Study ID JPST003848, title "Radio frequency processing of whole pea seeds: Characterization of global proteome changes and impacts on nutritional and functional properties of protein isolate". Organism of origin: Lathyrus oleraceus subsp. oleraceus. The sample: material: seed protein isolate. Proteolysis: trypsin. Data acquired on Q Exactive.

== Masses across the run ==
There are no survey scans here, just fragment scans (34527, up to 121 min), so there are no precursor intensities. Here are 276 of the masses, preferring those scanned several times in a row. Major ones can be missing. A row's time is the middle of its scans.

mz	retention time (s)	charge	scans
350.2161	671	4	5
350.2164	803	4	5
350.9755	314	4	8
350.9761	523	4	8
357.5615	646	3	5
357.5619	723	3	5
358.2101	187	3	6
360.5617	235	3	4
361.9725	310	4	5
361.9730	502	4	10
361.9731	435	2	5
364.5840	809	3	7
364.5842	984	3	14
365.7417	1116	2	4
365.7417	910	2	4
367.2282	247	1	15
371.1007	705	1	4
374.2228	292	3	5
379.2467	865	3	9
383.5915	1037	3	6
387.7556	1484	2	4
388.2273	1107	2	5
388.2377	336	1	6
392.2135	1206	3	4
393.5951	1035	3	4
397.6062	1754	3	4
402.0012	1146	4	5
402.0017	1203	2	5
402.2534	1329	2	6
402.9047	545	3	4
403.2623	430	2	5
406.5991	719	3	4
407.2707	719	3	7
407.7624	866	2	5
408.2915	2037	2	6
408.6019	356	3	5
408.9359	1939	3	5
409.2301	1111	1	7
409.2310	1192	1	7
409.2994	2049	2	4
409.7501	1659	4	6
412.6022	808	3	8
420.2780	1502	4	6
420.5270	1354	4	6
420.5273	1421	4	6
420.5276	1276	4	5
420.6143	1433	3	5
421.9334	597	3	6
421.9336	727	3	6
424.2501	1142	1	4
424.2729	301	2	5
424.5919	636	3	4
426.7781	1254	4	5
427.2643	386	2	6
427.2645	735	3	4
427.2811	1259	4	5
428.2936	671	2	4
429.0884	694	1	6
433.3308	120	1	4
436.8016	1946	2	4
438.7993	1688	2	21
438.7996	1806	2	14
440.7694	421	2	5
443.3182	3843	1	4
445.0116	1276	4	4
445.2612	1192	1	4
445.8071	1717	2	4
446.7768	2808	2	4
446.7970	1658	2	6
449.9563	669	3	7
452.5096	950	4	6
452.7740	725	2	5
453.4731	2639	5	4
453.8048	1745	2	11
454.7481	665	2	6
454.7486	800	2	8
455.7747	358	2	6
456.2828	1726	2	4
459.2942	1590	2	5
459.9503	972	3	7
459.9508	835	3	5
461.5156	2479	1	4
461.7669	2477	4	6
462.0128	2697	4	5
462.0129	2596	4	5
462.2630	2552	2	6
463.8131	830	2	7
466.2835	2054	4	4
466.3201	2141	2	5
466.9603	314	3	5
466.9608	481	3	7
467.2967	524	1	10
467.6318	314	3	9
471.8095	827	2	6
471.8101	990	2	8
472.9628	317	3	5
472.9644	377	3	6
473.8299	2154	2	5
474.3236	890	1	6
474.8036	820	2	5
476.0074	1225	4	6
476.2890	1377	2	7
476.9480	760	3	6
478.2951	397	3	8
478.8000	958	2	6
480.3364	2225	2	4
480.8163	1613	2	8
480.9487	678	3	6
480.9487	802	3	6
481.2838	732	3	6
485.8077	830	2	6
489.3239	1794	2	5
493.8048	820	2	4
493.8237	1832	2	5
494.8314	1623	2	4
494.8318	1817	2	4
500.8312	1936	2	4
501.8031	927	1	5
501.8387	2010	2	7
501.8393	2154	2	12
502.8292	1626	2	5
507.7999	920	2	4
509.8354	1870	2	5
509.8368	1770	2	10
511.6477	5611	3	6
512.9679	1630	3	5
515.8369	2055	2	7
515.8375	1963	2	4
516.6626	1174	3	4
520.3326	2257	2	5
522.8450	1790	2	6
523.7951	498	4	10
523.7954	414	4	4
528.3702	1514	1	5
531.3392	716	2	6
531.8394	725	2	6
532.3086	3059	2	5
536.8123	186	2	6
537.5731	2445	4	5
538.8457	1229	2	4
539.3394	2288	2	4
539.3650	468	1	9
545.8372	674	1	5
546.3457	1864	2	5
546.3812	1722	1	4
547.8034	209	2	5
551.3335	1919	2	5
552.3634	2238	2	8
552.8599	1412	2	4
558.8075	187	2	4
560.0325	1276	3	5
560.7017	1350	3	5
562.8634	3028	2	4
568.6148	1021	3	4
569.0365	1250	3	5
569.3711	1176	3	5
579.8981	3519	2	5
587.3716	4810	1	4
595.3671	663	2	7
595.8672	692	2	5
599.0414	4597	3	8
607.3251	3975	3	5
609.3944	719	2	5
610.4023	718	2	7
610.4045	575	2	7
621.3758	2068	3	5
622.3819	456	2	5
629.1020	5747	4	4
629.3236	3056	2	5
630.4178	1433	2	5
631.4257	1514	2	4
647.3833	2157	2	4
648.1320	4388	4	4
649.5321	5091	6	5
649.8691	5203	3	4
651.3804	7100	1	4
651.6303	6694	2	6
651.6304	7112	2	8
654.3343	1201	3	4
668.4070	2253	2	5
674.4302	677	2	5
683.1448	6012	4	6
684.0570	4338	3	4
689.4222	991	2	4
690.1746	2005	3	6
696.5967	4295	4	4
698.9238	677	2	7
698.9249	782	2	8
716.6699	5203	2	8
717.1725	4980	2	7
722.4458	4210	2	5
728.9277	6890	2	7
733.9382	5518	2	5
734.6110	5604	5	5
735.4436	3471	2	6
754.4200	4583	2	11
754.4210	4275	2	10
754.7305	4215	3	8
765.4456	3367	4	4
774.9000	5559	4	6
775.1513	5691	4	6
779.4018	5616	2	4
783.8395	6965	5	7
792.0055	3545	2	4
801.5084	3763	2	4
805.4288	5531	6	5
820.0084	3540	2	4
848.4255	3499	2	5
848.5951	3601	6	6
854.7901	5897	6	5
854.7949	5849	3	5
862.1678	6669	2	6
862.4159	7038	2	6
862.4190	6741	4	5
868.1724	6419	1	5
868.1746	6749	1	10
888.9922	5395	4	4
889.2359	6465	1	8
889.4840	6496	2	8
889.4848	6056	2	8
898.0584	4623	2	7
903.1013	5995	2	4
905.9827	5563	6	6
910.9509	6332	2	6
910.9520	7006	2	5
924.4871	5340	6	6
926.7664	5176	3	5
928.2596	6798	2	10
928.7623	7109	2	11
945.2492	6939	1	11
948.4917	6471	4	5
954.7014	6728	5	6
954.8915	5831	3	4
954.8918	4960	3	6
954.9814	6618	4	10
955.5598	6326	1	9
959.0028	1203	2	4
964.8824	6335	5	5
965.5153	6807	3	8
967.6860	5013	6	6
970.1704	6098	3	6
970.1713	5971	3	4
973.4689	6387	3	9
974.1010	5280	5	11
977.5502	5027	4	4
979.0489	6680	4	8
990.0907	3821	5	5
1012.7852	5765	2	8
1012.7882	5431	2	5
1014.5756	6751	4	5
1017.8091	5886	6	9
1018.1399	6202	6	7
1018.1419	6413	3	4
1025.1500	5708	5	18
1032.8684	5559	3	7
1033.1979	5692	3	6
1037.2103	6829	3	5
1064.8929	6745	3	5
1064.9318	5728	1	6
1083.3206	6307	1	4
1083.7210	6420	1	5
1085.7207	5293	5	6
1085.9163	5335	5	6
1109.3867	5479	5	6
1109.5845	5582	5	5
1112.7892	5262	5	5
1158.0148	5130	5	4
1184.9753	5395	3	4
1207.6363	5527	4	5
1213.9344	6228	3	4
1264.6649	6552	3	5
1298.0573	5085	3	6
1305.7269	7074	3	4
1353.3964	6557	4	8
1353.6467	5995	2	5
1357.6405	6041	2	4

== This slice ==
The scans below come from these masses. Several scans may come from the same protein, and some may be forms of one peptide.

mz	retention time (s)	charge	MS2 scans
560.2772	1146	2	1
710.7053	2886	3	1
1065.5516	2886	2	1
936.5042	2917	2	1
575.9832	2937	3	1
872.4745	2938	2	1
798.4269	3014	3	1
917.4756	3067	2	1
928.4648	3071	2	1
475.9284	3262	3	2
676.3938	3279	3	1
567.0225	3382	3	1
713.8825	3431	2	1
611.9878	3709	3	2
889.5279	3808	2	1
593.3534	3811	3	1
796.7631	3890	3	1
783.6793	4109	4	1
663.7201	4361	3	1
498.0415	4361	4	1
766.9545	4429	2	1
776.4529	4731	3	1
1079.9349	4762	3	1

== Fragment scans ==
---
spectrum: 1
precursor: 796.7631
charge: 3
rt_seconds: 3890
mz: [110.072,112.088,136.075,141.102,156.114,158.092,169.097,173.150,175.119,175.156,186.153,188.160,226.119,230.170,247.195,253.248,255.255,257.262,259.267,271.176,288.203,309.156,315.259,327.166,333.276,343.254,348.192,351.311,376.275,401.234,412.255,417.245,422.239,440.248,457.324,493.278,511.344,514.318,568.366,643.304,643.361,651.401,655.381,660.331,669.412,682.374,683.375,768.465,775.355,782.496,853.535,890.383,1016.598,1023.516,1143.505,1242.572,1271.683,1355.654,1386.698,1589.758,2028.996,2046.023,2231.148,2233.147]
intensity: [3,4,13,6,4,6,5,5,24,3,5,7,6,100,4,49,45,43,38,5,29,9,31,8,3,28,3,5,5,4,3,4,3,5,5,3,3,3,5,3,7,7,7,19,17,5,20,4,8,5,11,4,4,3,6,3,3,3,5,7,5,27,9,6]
Proposed peptide: (tmt)-LPAGTIAYLVNRDDNEELR
ID confidence: 99%
Fragment annotation: 112.09 is immonium R-NH3 | 136.08 is immonium Y | 158.09 is y_1-NH3 | 175.12 is y_1 | 226.12 is internal-PAG | 230.17 is whole tag | 271.18 is y_2-NH3 | 288.20 is y_2 | 315.26 is a_1 | 327.17 is internal-PAGT | 343.25 is b_1 | 348.19 is internal-IAY | 417.25 is y_3 | 440.25 is internal-PAGTI | 511.34 is b_3 | 568.37 is b_4 | 643.30 is y_5-NH3 | 651.40 is b_5-H2O | 660.33 is y_5 | 669.41 is b_5 | 775.36 is y_6 | 782.50 is b_6 | 853.54 is b_7 | 890.38 is y_7 | 1016.60 is b_8 | 1023.52 is y_18(2+) | 1143.51 is y_9-NH3 | 1242.57 is y_10-NH3 | 1355.65 is y_11-NH3 | 1589.76 is y_13-NH3 | 2029.00 is y_18-NH3 | 2046.02 is y_18

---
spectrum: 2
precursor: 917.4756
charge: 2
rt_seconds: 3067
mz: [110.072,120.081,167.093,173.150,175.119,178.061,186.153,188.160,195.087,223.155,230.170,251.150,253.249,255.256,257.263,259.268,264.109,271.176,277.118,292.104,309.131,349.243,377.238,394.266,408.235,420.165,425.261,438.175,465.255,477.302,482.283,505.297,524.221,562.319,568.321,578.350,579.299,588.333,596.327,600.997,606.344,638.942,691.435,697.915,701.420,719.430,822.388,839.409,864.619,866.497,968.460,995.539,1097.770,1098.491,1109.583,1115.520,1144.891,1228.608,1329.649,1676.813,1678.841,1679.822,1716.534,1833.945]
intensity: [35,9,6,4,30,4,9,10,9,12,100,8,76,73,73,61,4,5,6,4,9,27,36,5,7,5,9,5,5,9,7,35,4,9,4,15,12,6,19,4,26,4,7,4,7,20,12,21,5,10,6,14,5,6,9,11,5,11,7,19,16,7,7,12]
Proposed peptide: (tmt)-FQTLFENENGHIR
ID confidence: 99%
Fragment annotation: 110.07 is immonium H | 120.08 is immonium F | 167.09 is internal-GH-CO | 175.12 is y_1 | 195.09 is internal-GH | 223.16 is internal-HI-CO | 230.17 is whole tag | 251.15 is internal-HI | 271.18 is y_2-NH3 | 277.12 is internal-FE | 309.13 is internal-NGH | 349.24 is a_1 | 377.24 is b_1 | 408.24 is y_3-NH3 | 425.26 is y_3 | 438.18 is internal-ENGH | 465.26 is y_4-NH3 | 477.30 is a_2 | 482.28 is y_4 | 505.30 is b_2 | 578.35 is a_3 | 579.30 is y_5-NH3 | 588.33 is b_3-H2O | 596.33 is y_5 | 606.34 is b_3 | 691.44 is a_4 | 701.42 is b_4-H2O | 719.43 is b_4 | 822.39 is y_7-NH3 | 839.41 is y_7 | 866.50 is b_5 | 968.46 is y_8 | 995.54 is b_6 | 1098.49 is y_9-NH3 | 1109.58 is b_7 | 1115.52 is y_9 | 1228.61 is y_10 | 1329.65 is y_11 | 1833.95 is prec

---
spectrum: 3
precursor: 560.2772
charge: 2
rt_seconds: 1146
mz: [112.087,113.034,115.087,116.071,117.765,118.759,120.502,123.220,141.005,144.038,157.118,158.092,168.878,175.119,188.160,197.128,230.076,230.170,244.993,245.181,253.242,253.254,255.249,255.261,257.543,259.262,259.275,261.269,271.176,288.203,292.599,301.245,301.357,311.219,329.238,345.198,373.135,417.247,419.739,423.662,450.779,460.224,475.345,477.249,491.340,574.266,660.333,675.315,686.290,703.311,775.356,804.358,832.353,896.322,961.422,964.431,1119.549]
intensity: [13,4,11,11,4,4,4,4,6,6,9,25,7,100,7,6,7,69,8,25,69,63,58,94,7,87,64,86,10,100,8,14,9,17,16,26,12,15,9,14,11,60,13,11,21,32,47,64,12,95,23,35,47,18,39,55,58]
Against scan 1, the neutral mass is about 1268.73 Da lighter. Recurring here: scan 1's y_1, y_2, y_3, y_5 and y_6.
Proposed peptide: (tmt)-DDNEELR
ID confidence: 99%
Fragment annotation: 112.09 is immonium R-NH3 | 158.09 is y_1-NH3 | 175.12 is y_1 | 230.17 is whole tag | 271.18 is y_2-NH3 | 288.20 is y_2 | 345.20 is b_1 | 373.14 is internal-NEE | 417.25 is y_3 | 460.22 is b_2 | 574.27 is b_3 | 660.33 is y_5 | 675.32 is a_4 | 686.29 is b_4-NH3 | 703.31 is b_4 | 775.36 is y_6 | 804.36 is a_5 | 832.35 is b_5 | 1119.55 is prec

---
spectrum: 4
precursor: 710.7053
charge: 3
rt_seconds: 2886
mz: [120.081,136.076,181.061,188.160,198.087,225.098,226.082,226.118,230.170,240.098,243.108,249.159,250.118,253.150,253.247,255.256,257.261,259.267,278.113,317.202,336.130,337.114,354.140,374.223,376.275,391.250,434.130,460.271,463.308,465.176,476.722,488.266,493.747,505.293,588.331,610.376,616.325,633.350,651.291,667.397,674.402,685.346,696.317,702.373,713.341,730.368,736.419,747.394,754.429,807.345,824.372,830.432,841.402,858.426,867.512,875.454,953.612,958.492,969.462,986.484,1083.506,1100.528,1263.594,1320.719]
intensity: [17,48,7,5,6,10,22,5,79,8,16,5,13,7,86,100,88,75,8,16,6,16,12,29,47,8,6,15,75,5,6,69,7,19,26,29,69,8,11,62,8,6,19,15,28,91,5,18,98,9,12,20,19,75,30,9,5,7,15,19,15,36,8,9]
Proposed peptide: (tmt)-SGNQNQQNYLSGFSK(tmt)
ID confidence: 99%
Fragment annotation: 120.08 is immonium F | 136.08 is immonium Y | 230.17 is whole tag | 243.11 is internal-NQ | 250.12 is internal-NY-CO | 278.11 is internal-NY | 317.20 is b_1 | 374.22 is b_2 | 376.28 is y_1 | 460.27 is a_3 | 463.31 is y_2 | 488.27 is b_3 | 588.33 is a_4 | 610.38 is y_3 | 616.33 is b_4 | 667.40 is y_4 | 702.37 is a_5 | 713.34 is b_5-NH3 | 730.37 is b_5 | 736.42 is y_5-H2O | 754.43 is y_5 | 830.43 is a_6 | 841.40 is b_6-NH3 | 858.43 is b_6 | 867.51 is y_6 | 958.49 is a_7 | 969.46 is b_7-NH3 | 986.48 is b_7 | 1083.51 is b_8-NH3 | 1100.53 is b_8 | 1263.59 is b_9

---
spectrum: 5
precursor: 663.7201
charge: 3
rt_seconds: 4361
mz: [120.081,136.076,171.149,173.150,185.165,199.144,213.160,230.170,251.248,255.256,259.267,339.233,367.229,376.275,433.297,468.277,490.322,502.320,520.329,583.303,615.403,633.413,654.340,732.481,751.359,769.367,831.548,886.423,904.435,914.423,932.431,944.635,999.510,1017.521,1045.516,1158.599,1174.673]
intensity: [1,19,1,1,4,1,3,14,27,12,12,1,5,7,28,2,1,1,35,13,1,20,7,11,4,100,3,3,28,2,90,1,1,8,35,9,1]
Proposed peptide: (tmt)-HTDADYILVVLSGK(tmt)
ID confidence: 99%
Fragment annotation: 136.08 is immonium Y | 171.15 is internal-VV-CO | 185.17 is internal-LV-CO | 199.14 is internal-VV | 213.16 is internal-LV | 230.17 is whole tag | 339.23 is a_1 | 367.23 is b_1 | 376.28 is y_1 | 433.30 is y_2 | 468.28 is b_2 | 502.32 is y_3-H2O | 520.33 is y_3 | 583.30 is b_3 | 615.40 is y_4-H2O | 633.41 is y_4 | 654.34 is b_4 | 732.48 is y_5 | 751.36 is b_5-H2O | 769.37 is b_5 | 831.55 is y_6 | 904.44 is a_6 | 914.42 is b_6-H2O | 932.43 is b_6 | 944.64 is y_7 | 1017.52 is a_7 | 1045.52 is b_7 | 1158.60 is b_8

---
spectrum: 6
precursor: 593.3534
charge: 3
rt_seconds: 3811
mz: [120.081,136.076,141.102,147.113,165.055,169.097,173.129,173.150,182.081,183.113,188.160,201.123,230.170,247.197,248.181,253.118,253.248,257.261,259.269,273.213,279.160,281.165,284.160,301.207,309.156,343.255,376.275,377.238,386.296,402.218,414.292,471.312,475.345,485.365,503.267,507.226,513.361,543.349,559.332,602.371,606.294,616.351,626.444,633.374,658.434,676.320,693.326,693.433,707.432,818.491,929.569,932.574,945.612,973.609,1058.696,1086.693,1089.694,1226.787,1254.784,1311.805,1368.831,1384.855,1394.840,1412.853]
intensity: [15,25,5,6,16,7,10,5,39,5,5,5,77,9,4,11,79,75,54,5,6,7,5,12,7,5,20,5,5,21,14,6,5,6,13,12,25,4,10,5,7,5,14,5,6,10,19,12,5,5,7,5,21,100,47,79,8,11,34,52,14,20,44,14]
Proposed peptide: (tmt)-GDTIK(tmt)LPAGTIAY
ID confidence: 99%
Fragment annotation: 136.08 is immonium Y | 182.08 is y_1 | 230.17 is whole tag | 253.12 is y_2 | 402.22 is b_2 | 503.27 is b_3 | 616.35 is b_4 | 945.61 is a_5 | 973.61 is b_5 | 1058.70 is a_6 | 1086.69 is b_6 | 1226.79 is a_8 | 1254.78 is b_8 | 1311.81 is b_9 | 1384.86 is a_10 | 1394.84 is b_10-H2O | 1412.85 is b_10

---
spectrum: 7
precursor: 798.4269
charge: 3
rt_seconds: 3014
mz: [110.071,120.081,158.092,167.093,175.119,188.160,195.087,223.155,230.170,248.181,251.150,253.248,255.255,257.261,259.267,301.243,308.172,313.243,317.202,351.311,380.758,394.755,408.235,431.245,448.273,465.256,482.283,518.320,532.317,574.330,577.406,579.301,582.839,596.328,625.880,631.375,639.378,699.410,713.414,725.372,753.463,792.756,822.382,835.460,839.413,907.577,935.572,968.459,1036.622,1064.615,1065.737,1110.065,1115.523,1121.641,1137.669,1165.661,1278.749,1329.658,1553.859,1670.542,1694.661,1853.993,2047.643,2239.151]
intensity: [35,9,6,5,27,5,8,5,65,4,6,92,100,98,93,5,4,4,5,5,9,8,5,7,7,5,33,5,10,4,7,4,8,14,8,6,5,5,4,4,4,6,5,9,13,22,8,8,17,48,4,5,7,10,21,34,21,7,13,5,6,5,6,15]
Relative to scan 2, the neutral mass is about 559.32 Da heavier. Recurring here: that scan's y_1, y_4, y_5, y_7, y_8, y_9 and y_11. Shifted by that mass: scan 2's b_2 to 1064.62 (b_5 here), b_3 to 1165.66 (b_6 here), b_4 to 1278.75 (b_7 here).
Proposed peptide: (tmt)-SNK(tmt)FQ(deam)TLFENENGHIR
ID confidence: 98%
Fragment annotation: 110.07 is immonium H | 120.08 is immonium F | 158.09 is y_1-NH3 | 175.12 is y_1 | 230.17 is whole tag | 308.17 is internal-GHI | 317.20 is b_1 | 394.76 is b_3(2+) | 408.24 is y_3-NH3 | 431.25 is b_2 | 465.26 is y_4-NH3 | 482.28 is y_4 | 574.33 is b_6-H2O(2+) | 579.30 is y_5-NH3 | 596.33 is y_5 | 713.41 is b_8(2+) | 725.37 is y_6 | 792.76 is prec-NH3(3+) | 822.38 is y_7-NH3 | 839.41 is y_7 | 907.58 is a_4 | 935.57 is b_4 | 968.46 is y_8 | 1036.62 is a_5 | 1064.62 is b_5 | 1115.52 is y_9 | 1137.67 is a_6 | 1165.66 is b_6 | 1278.75 is b_7 | 1329.66 is y_11

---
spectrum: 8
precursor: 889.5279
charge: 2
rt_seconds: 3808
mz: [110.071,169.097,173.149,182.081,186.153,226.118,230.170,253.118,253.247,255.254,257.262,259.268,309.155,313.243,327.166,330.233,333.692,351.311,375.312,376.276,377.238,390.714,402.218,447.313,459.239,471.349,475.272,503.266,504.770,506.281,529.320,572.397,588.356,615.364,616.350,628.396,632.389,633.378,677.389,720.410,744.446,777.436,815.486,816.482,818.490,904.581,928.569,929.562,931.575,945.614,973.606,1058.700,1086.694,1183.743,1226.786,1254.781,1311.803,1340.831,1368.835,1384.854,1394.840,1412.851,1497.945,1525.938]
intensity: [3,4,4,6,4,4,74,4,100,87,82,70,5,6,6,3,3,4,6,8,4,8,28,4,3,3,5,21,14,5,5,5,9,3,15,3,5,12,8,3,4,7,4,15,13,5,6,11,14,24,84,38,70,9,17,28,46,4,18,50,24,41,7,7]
The same neutral mass as scan 6, in a different charge state and at about the same time. Shared peaks include scan 6's b_4, b_5, b_6, b_8, b_9, b_10, y_1 and y_2.
Proposed peptide: (tmt)-GDTIK(tmt)LPAGTIAY
ID confidence: 99%
Fragment annotation: 182.08 is y_1 | 226.12 is internal-PAG | 230.17 is whole tag | 253.12 is y_2 | 327.17 is internal-PAGT | 402.22 is b_2 | 475.27 is a_3 | 503.27 is b_3 | 572.40 is internal-TIK(tmt) | 588.36 is a_4 | 616.35 is b_4 | 945.61 is a_5 | 973.61 is b_5 | 1058.70 is a_6 | 1086.69 is b_6 | 1183.74 is b_7 | 1226.79 is a_8 | 1254.78 is b_8 | 1311.80 is b_9 | 1384.85 is a_10 | 1394.84 is b_10-H2O | 1412.85 is b_10 | 1497.95 is a_11 | 1525.94 is b_11

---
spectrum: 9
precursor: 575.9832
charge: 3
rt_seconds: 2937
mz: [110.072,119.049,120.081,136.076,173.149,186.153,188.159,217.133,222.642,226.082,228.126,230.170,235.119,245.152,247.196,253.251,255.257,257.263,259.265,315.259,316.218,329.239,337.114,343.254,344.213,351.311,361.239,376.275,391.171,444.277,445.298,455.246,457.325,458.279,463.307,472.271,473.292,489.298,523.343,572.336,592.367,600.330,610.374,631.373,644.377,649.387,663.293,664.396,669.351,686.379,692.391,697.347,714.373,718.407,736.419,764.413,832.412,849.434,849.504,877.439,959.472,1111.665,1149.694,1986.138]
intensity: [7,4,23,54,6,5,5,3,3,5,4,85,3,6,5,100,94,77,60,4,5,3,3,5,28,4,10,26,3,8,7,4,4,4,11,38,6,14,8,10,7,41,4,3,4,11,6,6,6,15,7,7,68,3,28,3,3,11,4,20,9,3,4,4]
Proposed peptide: not identified

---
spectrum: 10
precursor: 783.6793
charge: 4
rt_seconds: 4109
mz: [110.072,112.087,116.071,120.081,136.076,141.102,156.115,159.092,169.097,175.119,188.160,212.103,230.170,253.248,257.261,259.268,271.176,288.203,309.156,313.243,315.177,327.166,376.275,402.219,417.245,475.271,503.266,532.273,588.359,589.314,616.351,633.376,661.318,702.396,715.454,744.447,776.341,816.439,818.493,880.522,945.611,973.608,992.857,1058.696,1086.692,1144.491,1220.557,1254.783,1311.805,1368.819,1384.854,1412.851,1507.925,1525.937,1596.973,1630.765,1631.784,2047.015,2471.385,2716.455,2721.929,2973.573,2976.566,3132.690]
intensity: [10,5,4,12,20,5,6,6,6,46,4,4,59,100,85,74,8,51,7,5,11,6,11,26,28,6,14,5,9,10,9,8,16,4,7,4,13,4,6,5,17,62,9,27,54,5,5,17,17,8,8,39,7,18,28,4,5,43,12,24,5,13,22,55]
Compared with scan 1, the neutral mass is about 743.42 Da heavier. Recurring here: that scan's y_1, y_2 and y_3. Moved by the same mass: that scan's b_1 to 1086.69 (b_6 here), b_3 to 1254.78 (b_8 here), b_4 to 1311.81 (b_9 here), b_5 to 1412.85 (b_10 here), b_6 to 1525.94 (b_11 here).
Proposed peptide: (tmt)-GDTIK(tmt)LPAGTIAYLVNRDDNEELR
ID confidence: 90%
Fragment annotation: 112.09 is immonium R-NH3 | 136.08 is immonium Y | 175.12 is y_1 | 230.17 is whole tag | 271.18 is y_2-NH3 | 288.20 is y_2 | 327.17 is internal-PAGT | 402.22 is b_2 | 417.25 is y_3 | 475.27 is a_3 | 503.27 is b_3 | 588.36 is a_4 | 616.35 is b_4 | 880.52 is b_13(2+) | 945.61 is a_5 | 973.61 is b_5 | 1058.70 is a_6 | 1086.69 is b_6 | 1254.78 is b_8 | 1311.81 is b_9 | 1384.85 is a_10 | 1412.85 is b_10 | 1507.93 is b_11-H2O | 1525.94 is b_11 | 1596.97 is b_12

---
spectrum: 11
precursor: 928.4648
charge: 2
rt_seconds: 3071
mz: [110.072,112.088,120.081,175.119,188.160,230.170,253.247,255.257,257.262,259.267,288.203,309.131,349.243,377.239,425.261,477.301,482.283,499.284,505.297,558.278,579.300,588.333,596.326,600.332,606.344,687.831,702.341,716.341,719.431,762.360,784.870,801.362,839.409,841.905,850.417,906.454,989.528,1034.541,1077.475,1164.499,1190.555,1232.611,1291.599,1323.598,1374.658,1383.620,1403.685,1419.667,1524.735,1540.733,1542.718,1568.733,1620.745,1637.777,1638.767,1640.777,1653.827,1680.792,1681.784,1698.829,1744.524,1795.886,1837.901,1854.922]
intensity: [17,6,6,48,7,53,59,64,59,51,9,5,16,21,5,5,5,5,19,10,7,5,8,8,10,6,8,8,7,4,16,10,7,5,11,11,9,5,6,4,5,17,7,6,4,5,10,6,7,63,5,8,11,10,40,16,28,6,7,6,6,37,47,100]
Compared with scan 2, this peptide measures about 21.98 Da heavier. Shared peaks include that scan's b_2, b_3, b_4, y_1, y_3, y_4, y_5 and y_7.
Proposed peptide: (tmt)-FQTLFENENGHIR, carrying a sodium ion in place of a proton (+21.982 Da) at an undetermined site
ID confidence: 90%
Fragment annotation: 110.07 is immonium H | 112.09 is immonium R-NH3 | 120.08 is immonium F | 175.12 is y_1 | 230.17 is whole tag | 288.20 is y_2 | 309.13 is internal-NGH | 349.24 is a_1 | 377.24 is b_1 | 425.26 is y_3 | 477.30 is a_2 | 482.28 is y_4 | 505.30 is b_2 | 579.30 is y_5-NH3 | 588.33 is b_3-H2O | 596.33 is y_5 | 606.34 is b_3 | 719.43 is b_4 | 784.87 is b_11(2+) | 839.41 is y_7 | 1374.66 is b_9 | 1540.73 is a_11 | 1568.73 is b_11

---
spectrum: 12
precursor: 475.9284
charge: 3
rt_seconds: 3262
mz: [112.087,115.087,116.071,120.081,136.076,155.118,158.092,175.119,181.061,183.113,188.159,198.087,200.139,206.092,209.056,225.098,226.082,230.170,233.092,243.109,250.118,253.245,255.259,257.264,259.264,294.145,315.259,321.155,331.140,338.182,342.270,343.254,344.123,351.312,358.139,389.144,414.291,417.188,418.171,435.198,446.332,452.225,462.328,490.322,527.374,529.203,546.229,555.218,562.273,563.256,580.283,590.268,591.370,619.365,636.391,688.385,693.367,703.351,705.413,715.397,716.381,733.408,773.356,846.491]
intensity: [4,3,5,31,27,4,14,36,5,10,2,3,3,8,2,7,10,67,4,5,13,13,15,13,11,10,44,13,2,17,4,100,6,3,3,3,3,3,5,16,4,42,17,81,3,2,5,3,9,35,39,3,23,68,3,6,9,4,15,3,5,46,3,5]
Proposed peptide: (tmt)-IFENLQNYR
ID confidence: 50%
Other possibilities: (tmt)-LFENLQNYR (confidence 50%)
Fragment annotation (top candidate): 112.09 is immonium R-NH3 | 120.08 is immonium F | 136.08 is immonium Y | 158.09 is y_1-NH3 | 175.12 is y_1 | 230.17 is whole tag | 243.11 is internal-QN | 315.26 is a_1 | 321.16 is y_2-NH3 | 338.18 is y_2 | 343.25 is b_1 | 435.20 is y_3-NH3 | 452.23 is y_3 | 462.33 is a_2 | 490.32 is b_2 | 562.27 is y_4-H2O | 563.26 is y_4-NH3 | 580.28 is y_4 | 591.37 is a_3 | 619.37 is b_3 | 693.37 is y_5 | 705.41 is a_4 | 715.40 is b_4-H2O | 716.38 is b_4-NH3 | 733.41 is b_4 | 846.49 is b_5

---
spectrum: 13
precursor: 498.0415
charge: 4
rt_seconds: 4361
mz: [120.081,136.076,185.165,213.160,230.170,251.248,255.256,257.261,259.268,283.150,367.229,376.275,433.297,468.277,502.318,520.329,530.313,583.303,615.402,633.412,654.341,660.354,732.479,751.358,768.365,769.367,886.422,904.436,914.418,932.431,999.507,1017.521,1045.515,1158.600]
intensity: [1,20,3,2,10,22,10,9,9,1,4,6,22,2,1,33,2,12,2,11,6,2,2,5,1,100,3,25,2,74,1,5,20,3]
The same neutral mass as scan 5, in a different charge state and at about the same time. Recurring here: that scan's b_6, b_7, b_8, y_1, y_2, y_3, y_4 and y_5.
Proposed peptide: (tmt)-HTDADYILVVLSGK(tmt)
ID confidence: 99%
Fragment annotation: 136.08 is immonium Y | 185.17 is internal-LV-CO | 213.16 is internal-LV | 230.17 is whole tag | 283.15 is b_3-H2O(2+) | 367.23 is b_1 | 376.28 is y_1 | 433.30 is y_2 | 468.28 is b_2 | 502.32 is y_3-H2O | 520.33 is y_3 | 583.30 is b_3 | 615.40 is y_4-H2O | 633.41 is y_4 | 654.34 is b_4 | 732.48 is y_5 | 751.36 is b_5-H2O | 769.37 is b_5 | 904.44 is a_6 | 914.42 is b_6-H2O | 932.43 is b_6 | 1017.52 is a_7 | 1045.52 is b_7 | 1158.60 is b_8

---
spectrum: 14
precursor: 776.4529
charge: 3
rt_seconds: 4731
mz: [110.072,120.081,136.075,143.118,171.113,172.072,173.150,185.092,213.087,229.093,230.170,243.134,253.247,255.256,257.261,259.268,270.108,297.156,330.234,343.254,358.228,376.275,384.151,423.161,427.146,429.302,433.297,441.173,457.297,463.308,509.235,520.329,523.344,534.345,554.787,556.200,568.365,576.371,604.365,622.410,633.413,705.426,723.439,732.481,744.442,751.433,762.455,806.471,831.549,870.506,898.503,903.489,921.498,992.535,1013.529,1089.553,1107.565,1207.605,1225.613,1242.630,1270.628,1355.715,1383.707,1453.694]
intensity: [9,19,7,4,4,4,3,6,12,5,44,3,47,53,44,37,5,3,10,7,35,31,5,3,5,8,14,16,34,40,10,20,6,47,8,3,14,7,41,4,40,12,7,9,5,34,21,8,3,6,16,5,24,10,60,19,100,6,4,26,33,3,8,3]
Relative to scan 5, this peptide measures about 338.20 Da heavier. The peaks in common include that scan's y_1, y_2, y_3, y_4, y_5 and y_6. Moved by the same mass: scan 5's b_1 to 705.43 (b_4 here), b_2 to 806.47 (b_5 here), b_3 to 921.50 (b_6 here), b_4 to 992.54 (b_7 here), b_5 to 1107.57 (b_8 here).
Proposed peptide: (tmt)-LPQHTDADYILVVLSGK(tmt)
ID confidence: 99%
Fragment annotation: 110.07 is immonium H | 136.08 is immonium Y | 230.17 is whole tag | 343.25 is b_1 | 358.23 is y_5-NH3(2+) | 376.28 is y_1 | 433.30 is y_2 | 520.33 is y_3 | 568.37 is b_3 | 633.41 is y_4 | 705.43 is b_4 | 732.48 is y_5 | 806.47 is b_5 | 831.55 is y_6 | 903.49 is b_6-H2O | 921.50 is b_6 | 992.54 is b_7 | 1089.55 is b_8-H2O | 1107.57 is b_8 | 1242.63 is a_9 | 1270.63 is b_9 | 1355.72 is a_10 | 1383.71 is b_10

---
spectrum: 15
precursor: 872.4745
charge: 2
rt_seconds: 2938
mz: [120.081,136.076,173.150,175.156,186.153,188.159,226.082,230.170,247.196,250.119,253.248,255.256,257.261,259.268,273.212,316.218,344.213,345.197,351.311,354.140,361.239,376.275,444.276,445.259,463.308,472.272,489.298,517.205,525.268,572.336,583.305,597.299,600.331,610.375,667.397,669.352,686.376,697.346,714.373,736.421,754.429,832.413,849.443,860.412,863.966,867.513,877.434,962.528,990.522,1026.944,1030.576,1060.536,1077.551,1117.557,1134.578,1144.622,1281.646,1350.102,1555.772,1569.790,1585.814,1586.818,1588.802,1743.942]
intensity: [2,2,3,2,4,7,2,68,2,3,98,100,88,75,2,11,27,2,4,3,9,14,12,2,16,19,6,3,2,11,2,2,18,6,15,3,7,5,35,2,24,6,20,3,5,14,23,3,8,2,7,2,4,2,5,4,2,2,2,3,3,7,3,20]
Relative to scan 4, this peptide measures about 386.16 Da lighter. The peaks in common include that scan's y_1, y_2, y_3, y_4, y_5 and y_6. Moved by the same mass: that scan's b_5 to 344.21 (b_1 here), b_6 to 472.27 (b_2 here), b_7 to 600.33 (b_3 here), b_8 to 714.37 (b_4 here), b_9 to 877.43 (b_5 here).
Proposed peptide: (tmt)-NQQNYLSGFSK(tmt)
ID confidence: 99%
Fragment annotation: 120.08 is immonium F | 136.08 is immonium Y | 230.17 is whole tag | 316.22 is a_1 | 344.21 is b_1 | 376.28 is y_1 | 444.28 is a_2 | 463.31 is y_2 | 472.27 is b_2 | 572.34 is a_3 | 583.31 is b_3-NH3 | 600.33 is b_3 | 610.38 is y_3 | 667.40 is y_4 | 686.38 is a_4 | 697.35 is b_4-NH3 | 714.37 is b_4 | 736.42 is y_5-H2O | 754.43 is y_5 | 849.44 is a_5 | 860.41 is b_5-NH3 | 863.97 is prec-NH3(2+) | 867.51 is y_6 | 877.43 is b_5 | 962.53 is a_6 | 990.52 is b_6 | 1030.58 is y_7 | 1077.55 is b_7 | 1117.56 is b_8-NH3 | 1134.58 is b_8 | 1144.62 is y_8 | 1281.65 is b_9 | 1743.94 is prec

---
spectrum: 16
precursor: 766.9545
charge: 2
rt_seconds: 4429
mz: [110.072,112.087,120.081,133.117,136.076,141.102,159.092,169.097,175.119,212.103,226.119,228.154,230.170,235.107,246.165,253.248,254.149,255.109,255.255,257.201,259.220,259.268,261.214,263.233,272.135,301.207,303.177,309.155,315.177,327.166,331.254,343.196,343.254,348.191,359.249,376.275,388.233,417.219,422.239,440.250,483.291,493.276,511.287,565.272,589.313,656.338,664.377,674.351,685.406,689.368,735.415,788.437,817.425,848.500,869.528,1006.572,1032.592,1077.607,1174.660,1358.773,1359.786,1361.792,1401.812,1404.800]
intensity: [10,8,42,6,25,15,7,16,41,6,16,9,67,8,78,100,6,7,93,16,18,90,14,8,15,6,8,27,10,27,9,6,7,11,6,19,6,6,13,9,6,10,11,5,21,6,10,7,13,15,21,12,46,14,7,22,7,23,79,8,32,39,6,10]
Proposed peptide: unassigned

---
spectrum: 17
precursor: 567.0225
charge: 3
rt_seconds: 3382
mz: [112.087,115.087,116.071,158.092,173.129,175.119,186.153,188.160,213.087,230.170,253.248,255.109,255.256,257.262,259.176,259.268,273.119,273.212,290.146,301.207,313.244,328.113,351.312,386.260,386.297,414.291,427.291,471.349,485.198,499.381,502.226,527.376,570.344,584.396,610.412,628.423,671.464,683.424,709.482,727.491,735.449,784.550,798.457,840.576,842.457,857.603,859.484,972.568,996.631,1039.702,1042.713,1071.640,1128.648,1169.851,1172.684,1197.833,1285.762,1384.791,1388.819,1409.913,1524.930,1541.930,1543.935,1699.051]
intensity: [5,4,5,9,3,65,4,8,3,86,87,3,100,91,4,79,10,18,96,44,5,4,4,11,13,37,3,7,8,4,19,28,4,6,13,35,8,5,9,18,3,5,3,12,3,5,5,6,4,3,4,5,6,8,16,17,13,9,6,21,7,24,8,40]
Proposed peptide: (tmt)-AILTVLK(tmt)PDDR
ID confidence: 99%
Fragment annotation: 112.09 is immonium R-NH3 | 158.09 is y_1-NH3 | 175.12 is y_1 | 213.09 is internal-PD | 230.17 is whole tag | 273.12 is y_2-NH3 | 273.21 is a_1 | 290.15 is y_2 | 301.21 is b_1 | 328.11 is internal-PDD | 386.30 is a_2 | 414.29 is b_2 | 427.29 is internal-ILTV | 471.35 is internal-LK(tmt) | 485.20 is y_4-NH3 | 499.38 is a_3 | 502.23 is y_4 | 527.38 is b_3 | 570.34 is internal-K(tmt)PD | 610.41 is b_4-H2O | 628.42 is b_4 | 671.46 is internal-TVLK(tmt) | 683.42 is internal-LK(tmt)PD | 709.48 is b_5-H2O | 727.49 is b_5 | 840.58 is b_6 | 842.46 is y_5-NH3 | 859.48 is y_5 | 972.57 is y_6 | 1071.64 is y_7 | 1172.68 is y_8 | 1197.83 is b_7 | 1285.76 is y_9 | 1409.91 is b_9 | 1524.93 is b_10 | 1699.05 is prec

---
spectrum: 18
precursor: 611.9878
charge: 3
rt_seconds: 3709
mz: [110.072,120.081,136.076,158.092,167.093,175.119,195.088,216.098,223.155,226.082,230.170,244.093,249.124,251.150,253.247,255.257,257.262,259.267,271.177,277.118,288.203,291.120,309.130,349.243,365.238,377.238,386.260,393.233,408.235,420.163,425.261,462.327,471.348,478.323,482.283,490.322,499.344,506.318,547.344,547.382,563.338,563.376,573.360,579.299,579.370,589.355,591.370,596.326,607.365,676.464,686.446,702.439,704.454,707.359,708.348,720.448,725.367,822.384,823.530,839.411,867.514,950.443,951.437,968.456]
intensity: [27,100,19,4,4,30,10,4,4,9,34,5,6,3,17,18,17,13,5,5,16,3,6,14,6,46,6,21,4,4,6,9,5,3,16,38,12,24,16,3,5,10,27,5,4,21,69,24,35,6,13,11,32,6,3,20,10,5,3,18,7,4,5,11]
The same neutral mass as scan 2, in a different charge state, but 11 min later. Recurring here: that scan's b_1, y_1, y_3, y_4, y_5, y_7 and y_8.
Proposed peptide: (tmt)-FQTLFENENGHIR
ID confidence: 99%
Fragment annotation: 110.07 is immonium H | 120.08 is immonium F | 158.09 is y_1-NH3 | 175.12 is y_1 | 230.17 is whole tag | 271.18 is y_2-NH3 | 288.20 is y_2 | 309.13 is internal-NGH | 349.24 is a_1 | 377.24 is b_1 | 408.24 is y_3-NH3 | 425.26 is y_3 | 482.28 is y_4 | 579.30 is y_5-NH3 | 596.33 is y_5 | 707.36 is y_6-H2O | 708.35 is y_6-NH3 | 725.37 is y_6 | 822.38 is y_7-NH3 | 839.41 is y_7 | 950.44 is y_8-H2O | 968.46 is y_8

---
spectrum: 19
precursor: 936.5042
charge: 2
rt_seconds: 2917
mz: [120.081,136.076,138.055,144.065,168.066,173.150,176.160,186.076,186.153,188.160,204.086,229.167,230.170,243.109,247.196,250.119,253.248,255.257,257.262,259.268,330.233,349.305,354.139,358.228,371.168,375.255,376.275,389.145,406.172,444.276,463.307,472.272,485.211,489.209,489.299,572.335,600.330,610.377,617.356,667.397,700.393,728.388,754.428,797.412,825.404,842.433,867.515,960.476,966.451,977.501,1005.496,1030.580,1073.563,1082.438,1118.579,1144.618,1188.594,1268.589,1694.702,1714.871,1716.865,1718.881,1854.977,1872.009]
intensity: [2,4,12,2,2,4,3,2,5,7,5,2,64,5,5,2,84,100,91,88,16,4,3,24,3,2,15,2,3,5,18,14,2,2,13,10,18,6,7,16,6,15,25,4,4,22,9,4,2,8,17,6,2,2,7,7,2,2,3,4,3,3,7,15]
Compared with scan 15, the neutral mass is about 128.06 Da heavier. Recurring here: that scan's y_1, y_2, y_3, y_4, y_5, y_6, y_7 and y_8. Moved by the same mass: that scan's b_1 to 472.27 (b_2 here), b_2 to 600.33 (b_3 here), b_3 to 728.39 (b_4 here), b_4 to 842.43 (b_5 here), b_5 to 1005.50 (b_6 here).
Proposed peptide: (tmt)-QNQQNYLSGFSK(tmt)
ID confidence: 99%
Fragment annotation: 120.08 is immonium F | 136.08 is immonium Y | 230.17 is whole tag | 330.23 is a_1 | 358.23 is b_1 | 371.17 is internal-NQQ | 376.28 is y_1 | 406.17 is internal-QNY | 444.28 is a_2 | 463.31 is y_2 | 472.27 is b_2 | 485.21 is internal-NQQN | 572.34 is a_3 | 600.33 is b_3 | 610.38 is y_3 | 667.40 is y_4 | 700.39 is a_4 | 728.39 is b_4 | 754.43 is y_5 | 825.40 is b_5-NH3 | 842.43 is b_5 | 867.52 is y_6 | 977.50 is a_6 | 1005.50 is b_6 | 1030.58 is y_7 | 1118.58 is b_7 | 1144.62 is y_8 | 1188.59 is b_8-NH3 | 1872.01 is prec

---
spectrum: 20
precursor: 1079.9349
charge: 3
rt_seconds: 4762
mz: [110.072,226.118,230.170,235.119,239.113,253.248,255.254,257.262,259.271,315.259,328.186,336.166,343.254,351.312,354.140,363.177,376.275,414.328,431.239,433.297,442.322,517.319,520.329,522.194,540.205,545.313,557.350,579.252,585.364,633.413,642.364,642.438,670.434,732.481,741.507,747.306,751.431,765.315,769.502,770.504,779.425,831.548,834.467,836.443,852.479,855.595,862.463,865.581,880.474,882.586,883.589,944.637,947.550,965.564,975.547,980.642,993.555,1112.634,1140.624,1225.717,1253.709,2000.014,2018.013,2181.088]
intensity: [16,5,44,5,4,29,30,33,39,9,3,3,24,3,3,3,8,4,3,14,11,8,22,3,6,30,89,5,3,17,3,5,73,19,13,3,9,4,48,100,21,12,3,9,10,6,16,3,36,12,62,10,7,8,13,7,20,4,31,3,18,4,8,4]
Against scan 14, the neutral mass is about 910.45 Da heavier. The peaks in common include that scan's y_1, y_2, y_3, y_4, y_5 and y_6. Moved by the same mass: scan 14's b_1 to 1253.71 (b_8 here), b_8 to 2018.01 (b_15 here), b_9 to 2181.09 (b_16 here).
Proposed peptide: (tmt)-SK(succ)PHTIFLPQHTDADYILVVLSGK(tmt)
ID confidence: 90%
Fragment annotation: 110.07 is immonium H | 230.17 is whole tag | 336.17 is internal-PHT | 354.14 is internal-HTD | 363.18 is internal-PQH | 376.28 is y_1 | 433.30 is y_2 | 517.32 is a_2 | 520.33 is y_3 | 545.31 is b_2 | 579.25 is internal-PQHTD | 633.41 is y_4 | 642.36 is b_3 | 732.48 is y_5 | 751.43 is a_4 | 779.43 is b_4 | 831.55 is y_6 | 852.48 is a_5 | 862.46 is b_5-H2O | 880.47 is b_5 | 944.64 is y_7 | 965.56 is a_6 | 975.55 is b_6-H2O | 993.56 is b_6 | 1112.63 is a_7 | 1140.62 is b_7 | 1225.72 is a_8 | 1253.71 is b_8 | 2000.01 is b_15-H2O | 2018.01 is b_15 | 2181.09 is b_16

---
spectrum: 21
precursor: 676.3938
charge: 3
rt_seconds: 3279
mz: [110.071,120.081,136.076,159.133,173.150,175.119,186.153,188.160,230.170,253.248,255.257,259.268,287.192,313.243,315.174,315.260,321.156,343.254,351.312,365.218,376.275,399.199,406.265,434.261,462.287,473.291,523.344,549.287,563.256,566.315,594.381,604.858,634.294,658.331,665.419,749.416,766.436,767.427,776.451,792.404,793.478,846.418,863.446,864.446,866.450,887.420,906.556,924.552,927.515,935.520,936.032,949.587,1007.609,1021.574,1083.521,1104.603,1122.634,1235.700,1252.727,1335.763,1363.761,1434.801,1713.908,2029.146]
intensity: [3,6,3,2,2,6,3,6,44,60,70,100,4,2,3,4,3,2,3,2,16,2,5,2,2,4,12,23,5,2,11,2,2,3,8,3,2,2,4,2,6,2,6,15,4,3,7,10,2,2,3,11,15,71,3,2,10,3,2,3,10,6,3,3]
Proposed peptide: (tmt)-RSK(tmt)IFENLQNYR picked at isotope +1
ID confidence: 55%
Fragment annotation: 120.08 is immonium F | 136.08 is immonium Y | 175.12 is y_1 | 230.17 is whole tag | 321.16 is y_2-NH3 | 563.26 is y_4-NH3 | 1083.52 is y_8

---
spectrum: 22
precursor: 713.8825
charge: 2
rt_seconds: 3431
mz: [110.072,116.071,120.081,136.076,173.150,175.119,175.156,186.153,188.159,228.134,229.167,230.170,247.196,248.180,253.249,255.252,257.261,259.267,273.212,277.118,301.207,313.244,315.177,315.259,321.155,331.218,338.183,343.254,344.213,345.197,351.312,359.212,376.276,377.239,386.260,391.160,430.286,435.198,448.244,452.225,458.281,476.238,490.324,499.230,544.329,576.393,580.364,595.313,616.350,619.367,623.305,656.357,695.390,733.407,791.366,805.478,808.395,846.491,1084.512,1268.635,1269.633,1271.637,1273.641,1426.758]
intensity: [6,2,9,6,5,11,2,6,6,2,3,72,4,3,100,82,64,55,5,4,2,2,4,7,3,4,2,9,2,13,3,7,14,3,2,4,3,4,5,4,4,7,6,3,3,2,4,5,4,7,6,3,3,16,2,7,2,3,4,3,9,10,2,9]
Proposed peptide: (tmt)-IFENLQ(deam)NYR
ID confidence: 45%
Other possibilities: (tmt)-LFENLQ(deam)NYR (confidence 45%)
Fragment annotation (top candidate): 120.08 is immonium F | 136.08 is immonium Y | 175.12 is y_1 | 230.17 is whole tag | 315.26 is a_1 | 321.16 is y_2-NH3 | 338.18 is y_2 | 343.25 is b_1 | 435.20 is y_3-NH3 | 452.23 is y_3 | 490.32 is b_2 | 619.37 is b_3 | 733.41 is b_4 | 791.37 is y_6-NH3 | 808.40 is y_6 | 846.49 is b_5 | 1084.51 is y_8 | 1426.76 is prec

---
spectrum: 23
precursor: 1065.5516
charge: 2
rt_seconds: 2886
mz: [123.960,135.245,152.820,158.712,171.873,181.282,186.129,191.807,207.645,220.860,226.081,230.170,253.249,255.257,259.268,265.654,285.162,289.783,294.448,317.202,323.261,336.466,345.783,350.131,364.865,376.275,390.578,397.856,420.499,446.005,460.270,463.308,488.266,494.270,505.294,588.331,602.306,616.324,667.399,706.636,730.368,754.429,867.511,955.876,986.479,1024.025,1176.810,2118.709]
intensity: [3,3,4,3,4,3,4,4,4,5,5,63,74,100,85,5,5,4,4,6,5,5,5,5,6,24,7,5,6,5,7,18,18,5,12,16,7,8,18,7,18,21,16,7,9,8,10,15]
The same neutral mass as scan 4, at another charge and at about the same time. Shared peaks include that scan's b_4, b_5, b_7, y_1, y_2, y_4, y_5 and y_6.
Proposed peptide: (tmt)-SGNQNQQNYLSGFSK(tmt)
ID confidence: 99%
Fragment annotation: 230.17 is whole tag | 317.20 is b_1 | 376.28 is y_1 | 460.27 is a_3 | 463.31 is y_2 | 488.27 is b_3 | 588.33 is a_4 | 616.32 is b_4 | 667.40 is y_4 | 730.37 is b_5 | 754.43 is y_5 | 867.51 is y_6 | 986.48 is b_7

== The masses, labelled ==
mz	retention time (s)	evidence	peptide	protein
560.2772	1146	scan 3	(tmt)-DDNEELR	Vicilin (P13918)
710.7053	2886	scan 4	(tmt)-SGNQNQQNYLSGFSK(tmt)	Vicilin (P13918)
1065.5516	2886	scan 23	(tmt)-SGNQNQQNYLSGFSK(tmt)	Vicilin (P13918)
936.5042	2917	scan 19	(tmt)-QNQQNYLSGFSK(tmt)	Vicilin (P13918)
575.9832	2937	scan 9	unassigned	-
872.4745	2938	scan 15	(tmt)-NQQNYLSGFSK(tmt)	Vicilin (P13918)
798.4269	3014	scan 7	(tmt)-SNK(tmt)FQ(deam)TLFENENGHIR	Vicilin (P13918)
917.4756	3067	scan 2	(tmt)-FQTLFENENGHIR	Vicilin (P13918)
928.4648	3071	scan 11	(tmt)-FQTLFENENGHIR with a sodium ion in place of a proton (+21.982 Da) (unlocalised)	Vicilin (P13918)
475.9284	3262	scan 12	(tmt)-IFENLQNYR (I or L uncertain)	Vicilin (P13918) (or a close relative)
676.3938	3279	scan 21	(tmt)-RSK(tmt)IFENLQNYR picked at isotope +1 (uncertain)	Vicilin (P13918), if the peptide is right
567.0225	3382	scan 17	(tmt)-AILTVLK(tmt)PDDR	Vicilin (P13918)
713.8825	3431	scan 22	(tmt)-IFENLQ(deam)NYR (I or L uncertain)	Vicilin (P13918) (or a close relative)
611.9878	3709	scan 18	(tmt)-FQTLFENENGHIR	Vicilin (P13918)
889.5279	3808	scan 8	(tmt)-GDTIK(tmt)LPAGTIAY	Vicilin (P13918)
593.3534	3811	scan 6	(tmt)-GDTIK(tmt)LPAGTIAY	Vicilin (P13918)
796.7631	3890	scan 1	(tmt)-LPAGTIAYLVNRDDNEELR	Vicilin (P13918)
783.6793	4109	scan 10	(tmt)-GDTIK(tmt)LPAGTIAYLVNRDDNEELR	Vicilin (P13918)
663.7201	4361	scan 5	(tmt)-HTDADYILVVLSGK(tmt)	Vicilin (P13918)
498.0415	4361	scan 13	(tmt)-HTDADYILVVLSGK(tmt)	Vicilin (P13918)
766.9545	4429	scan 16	unassigned	-
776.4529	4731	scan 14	(tmt)-LPQHTDADYILVVLSGK(tmt)	Vicilin (P13918)
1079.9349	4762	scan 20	(tmt)-SK(succ)PHTIFLPQHTDADYILVVLSGK(tmt)	Vicilin (P13918)

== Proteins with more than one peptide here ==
- Scans 1, 2, 3, 4, 5, 6, 7, 8, 10, 11, 12, 13, 14, 15, 17, 18, 19, 20, 22 and 23: 14 peptides of Vicilin (P13918). These scans cover residues 40-55, 66-74, 80-114, 122-145 and 165-179 of its 459 residues. 1 of the peptides could also come from a close relative. Scan 21 may belong here too.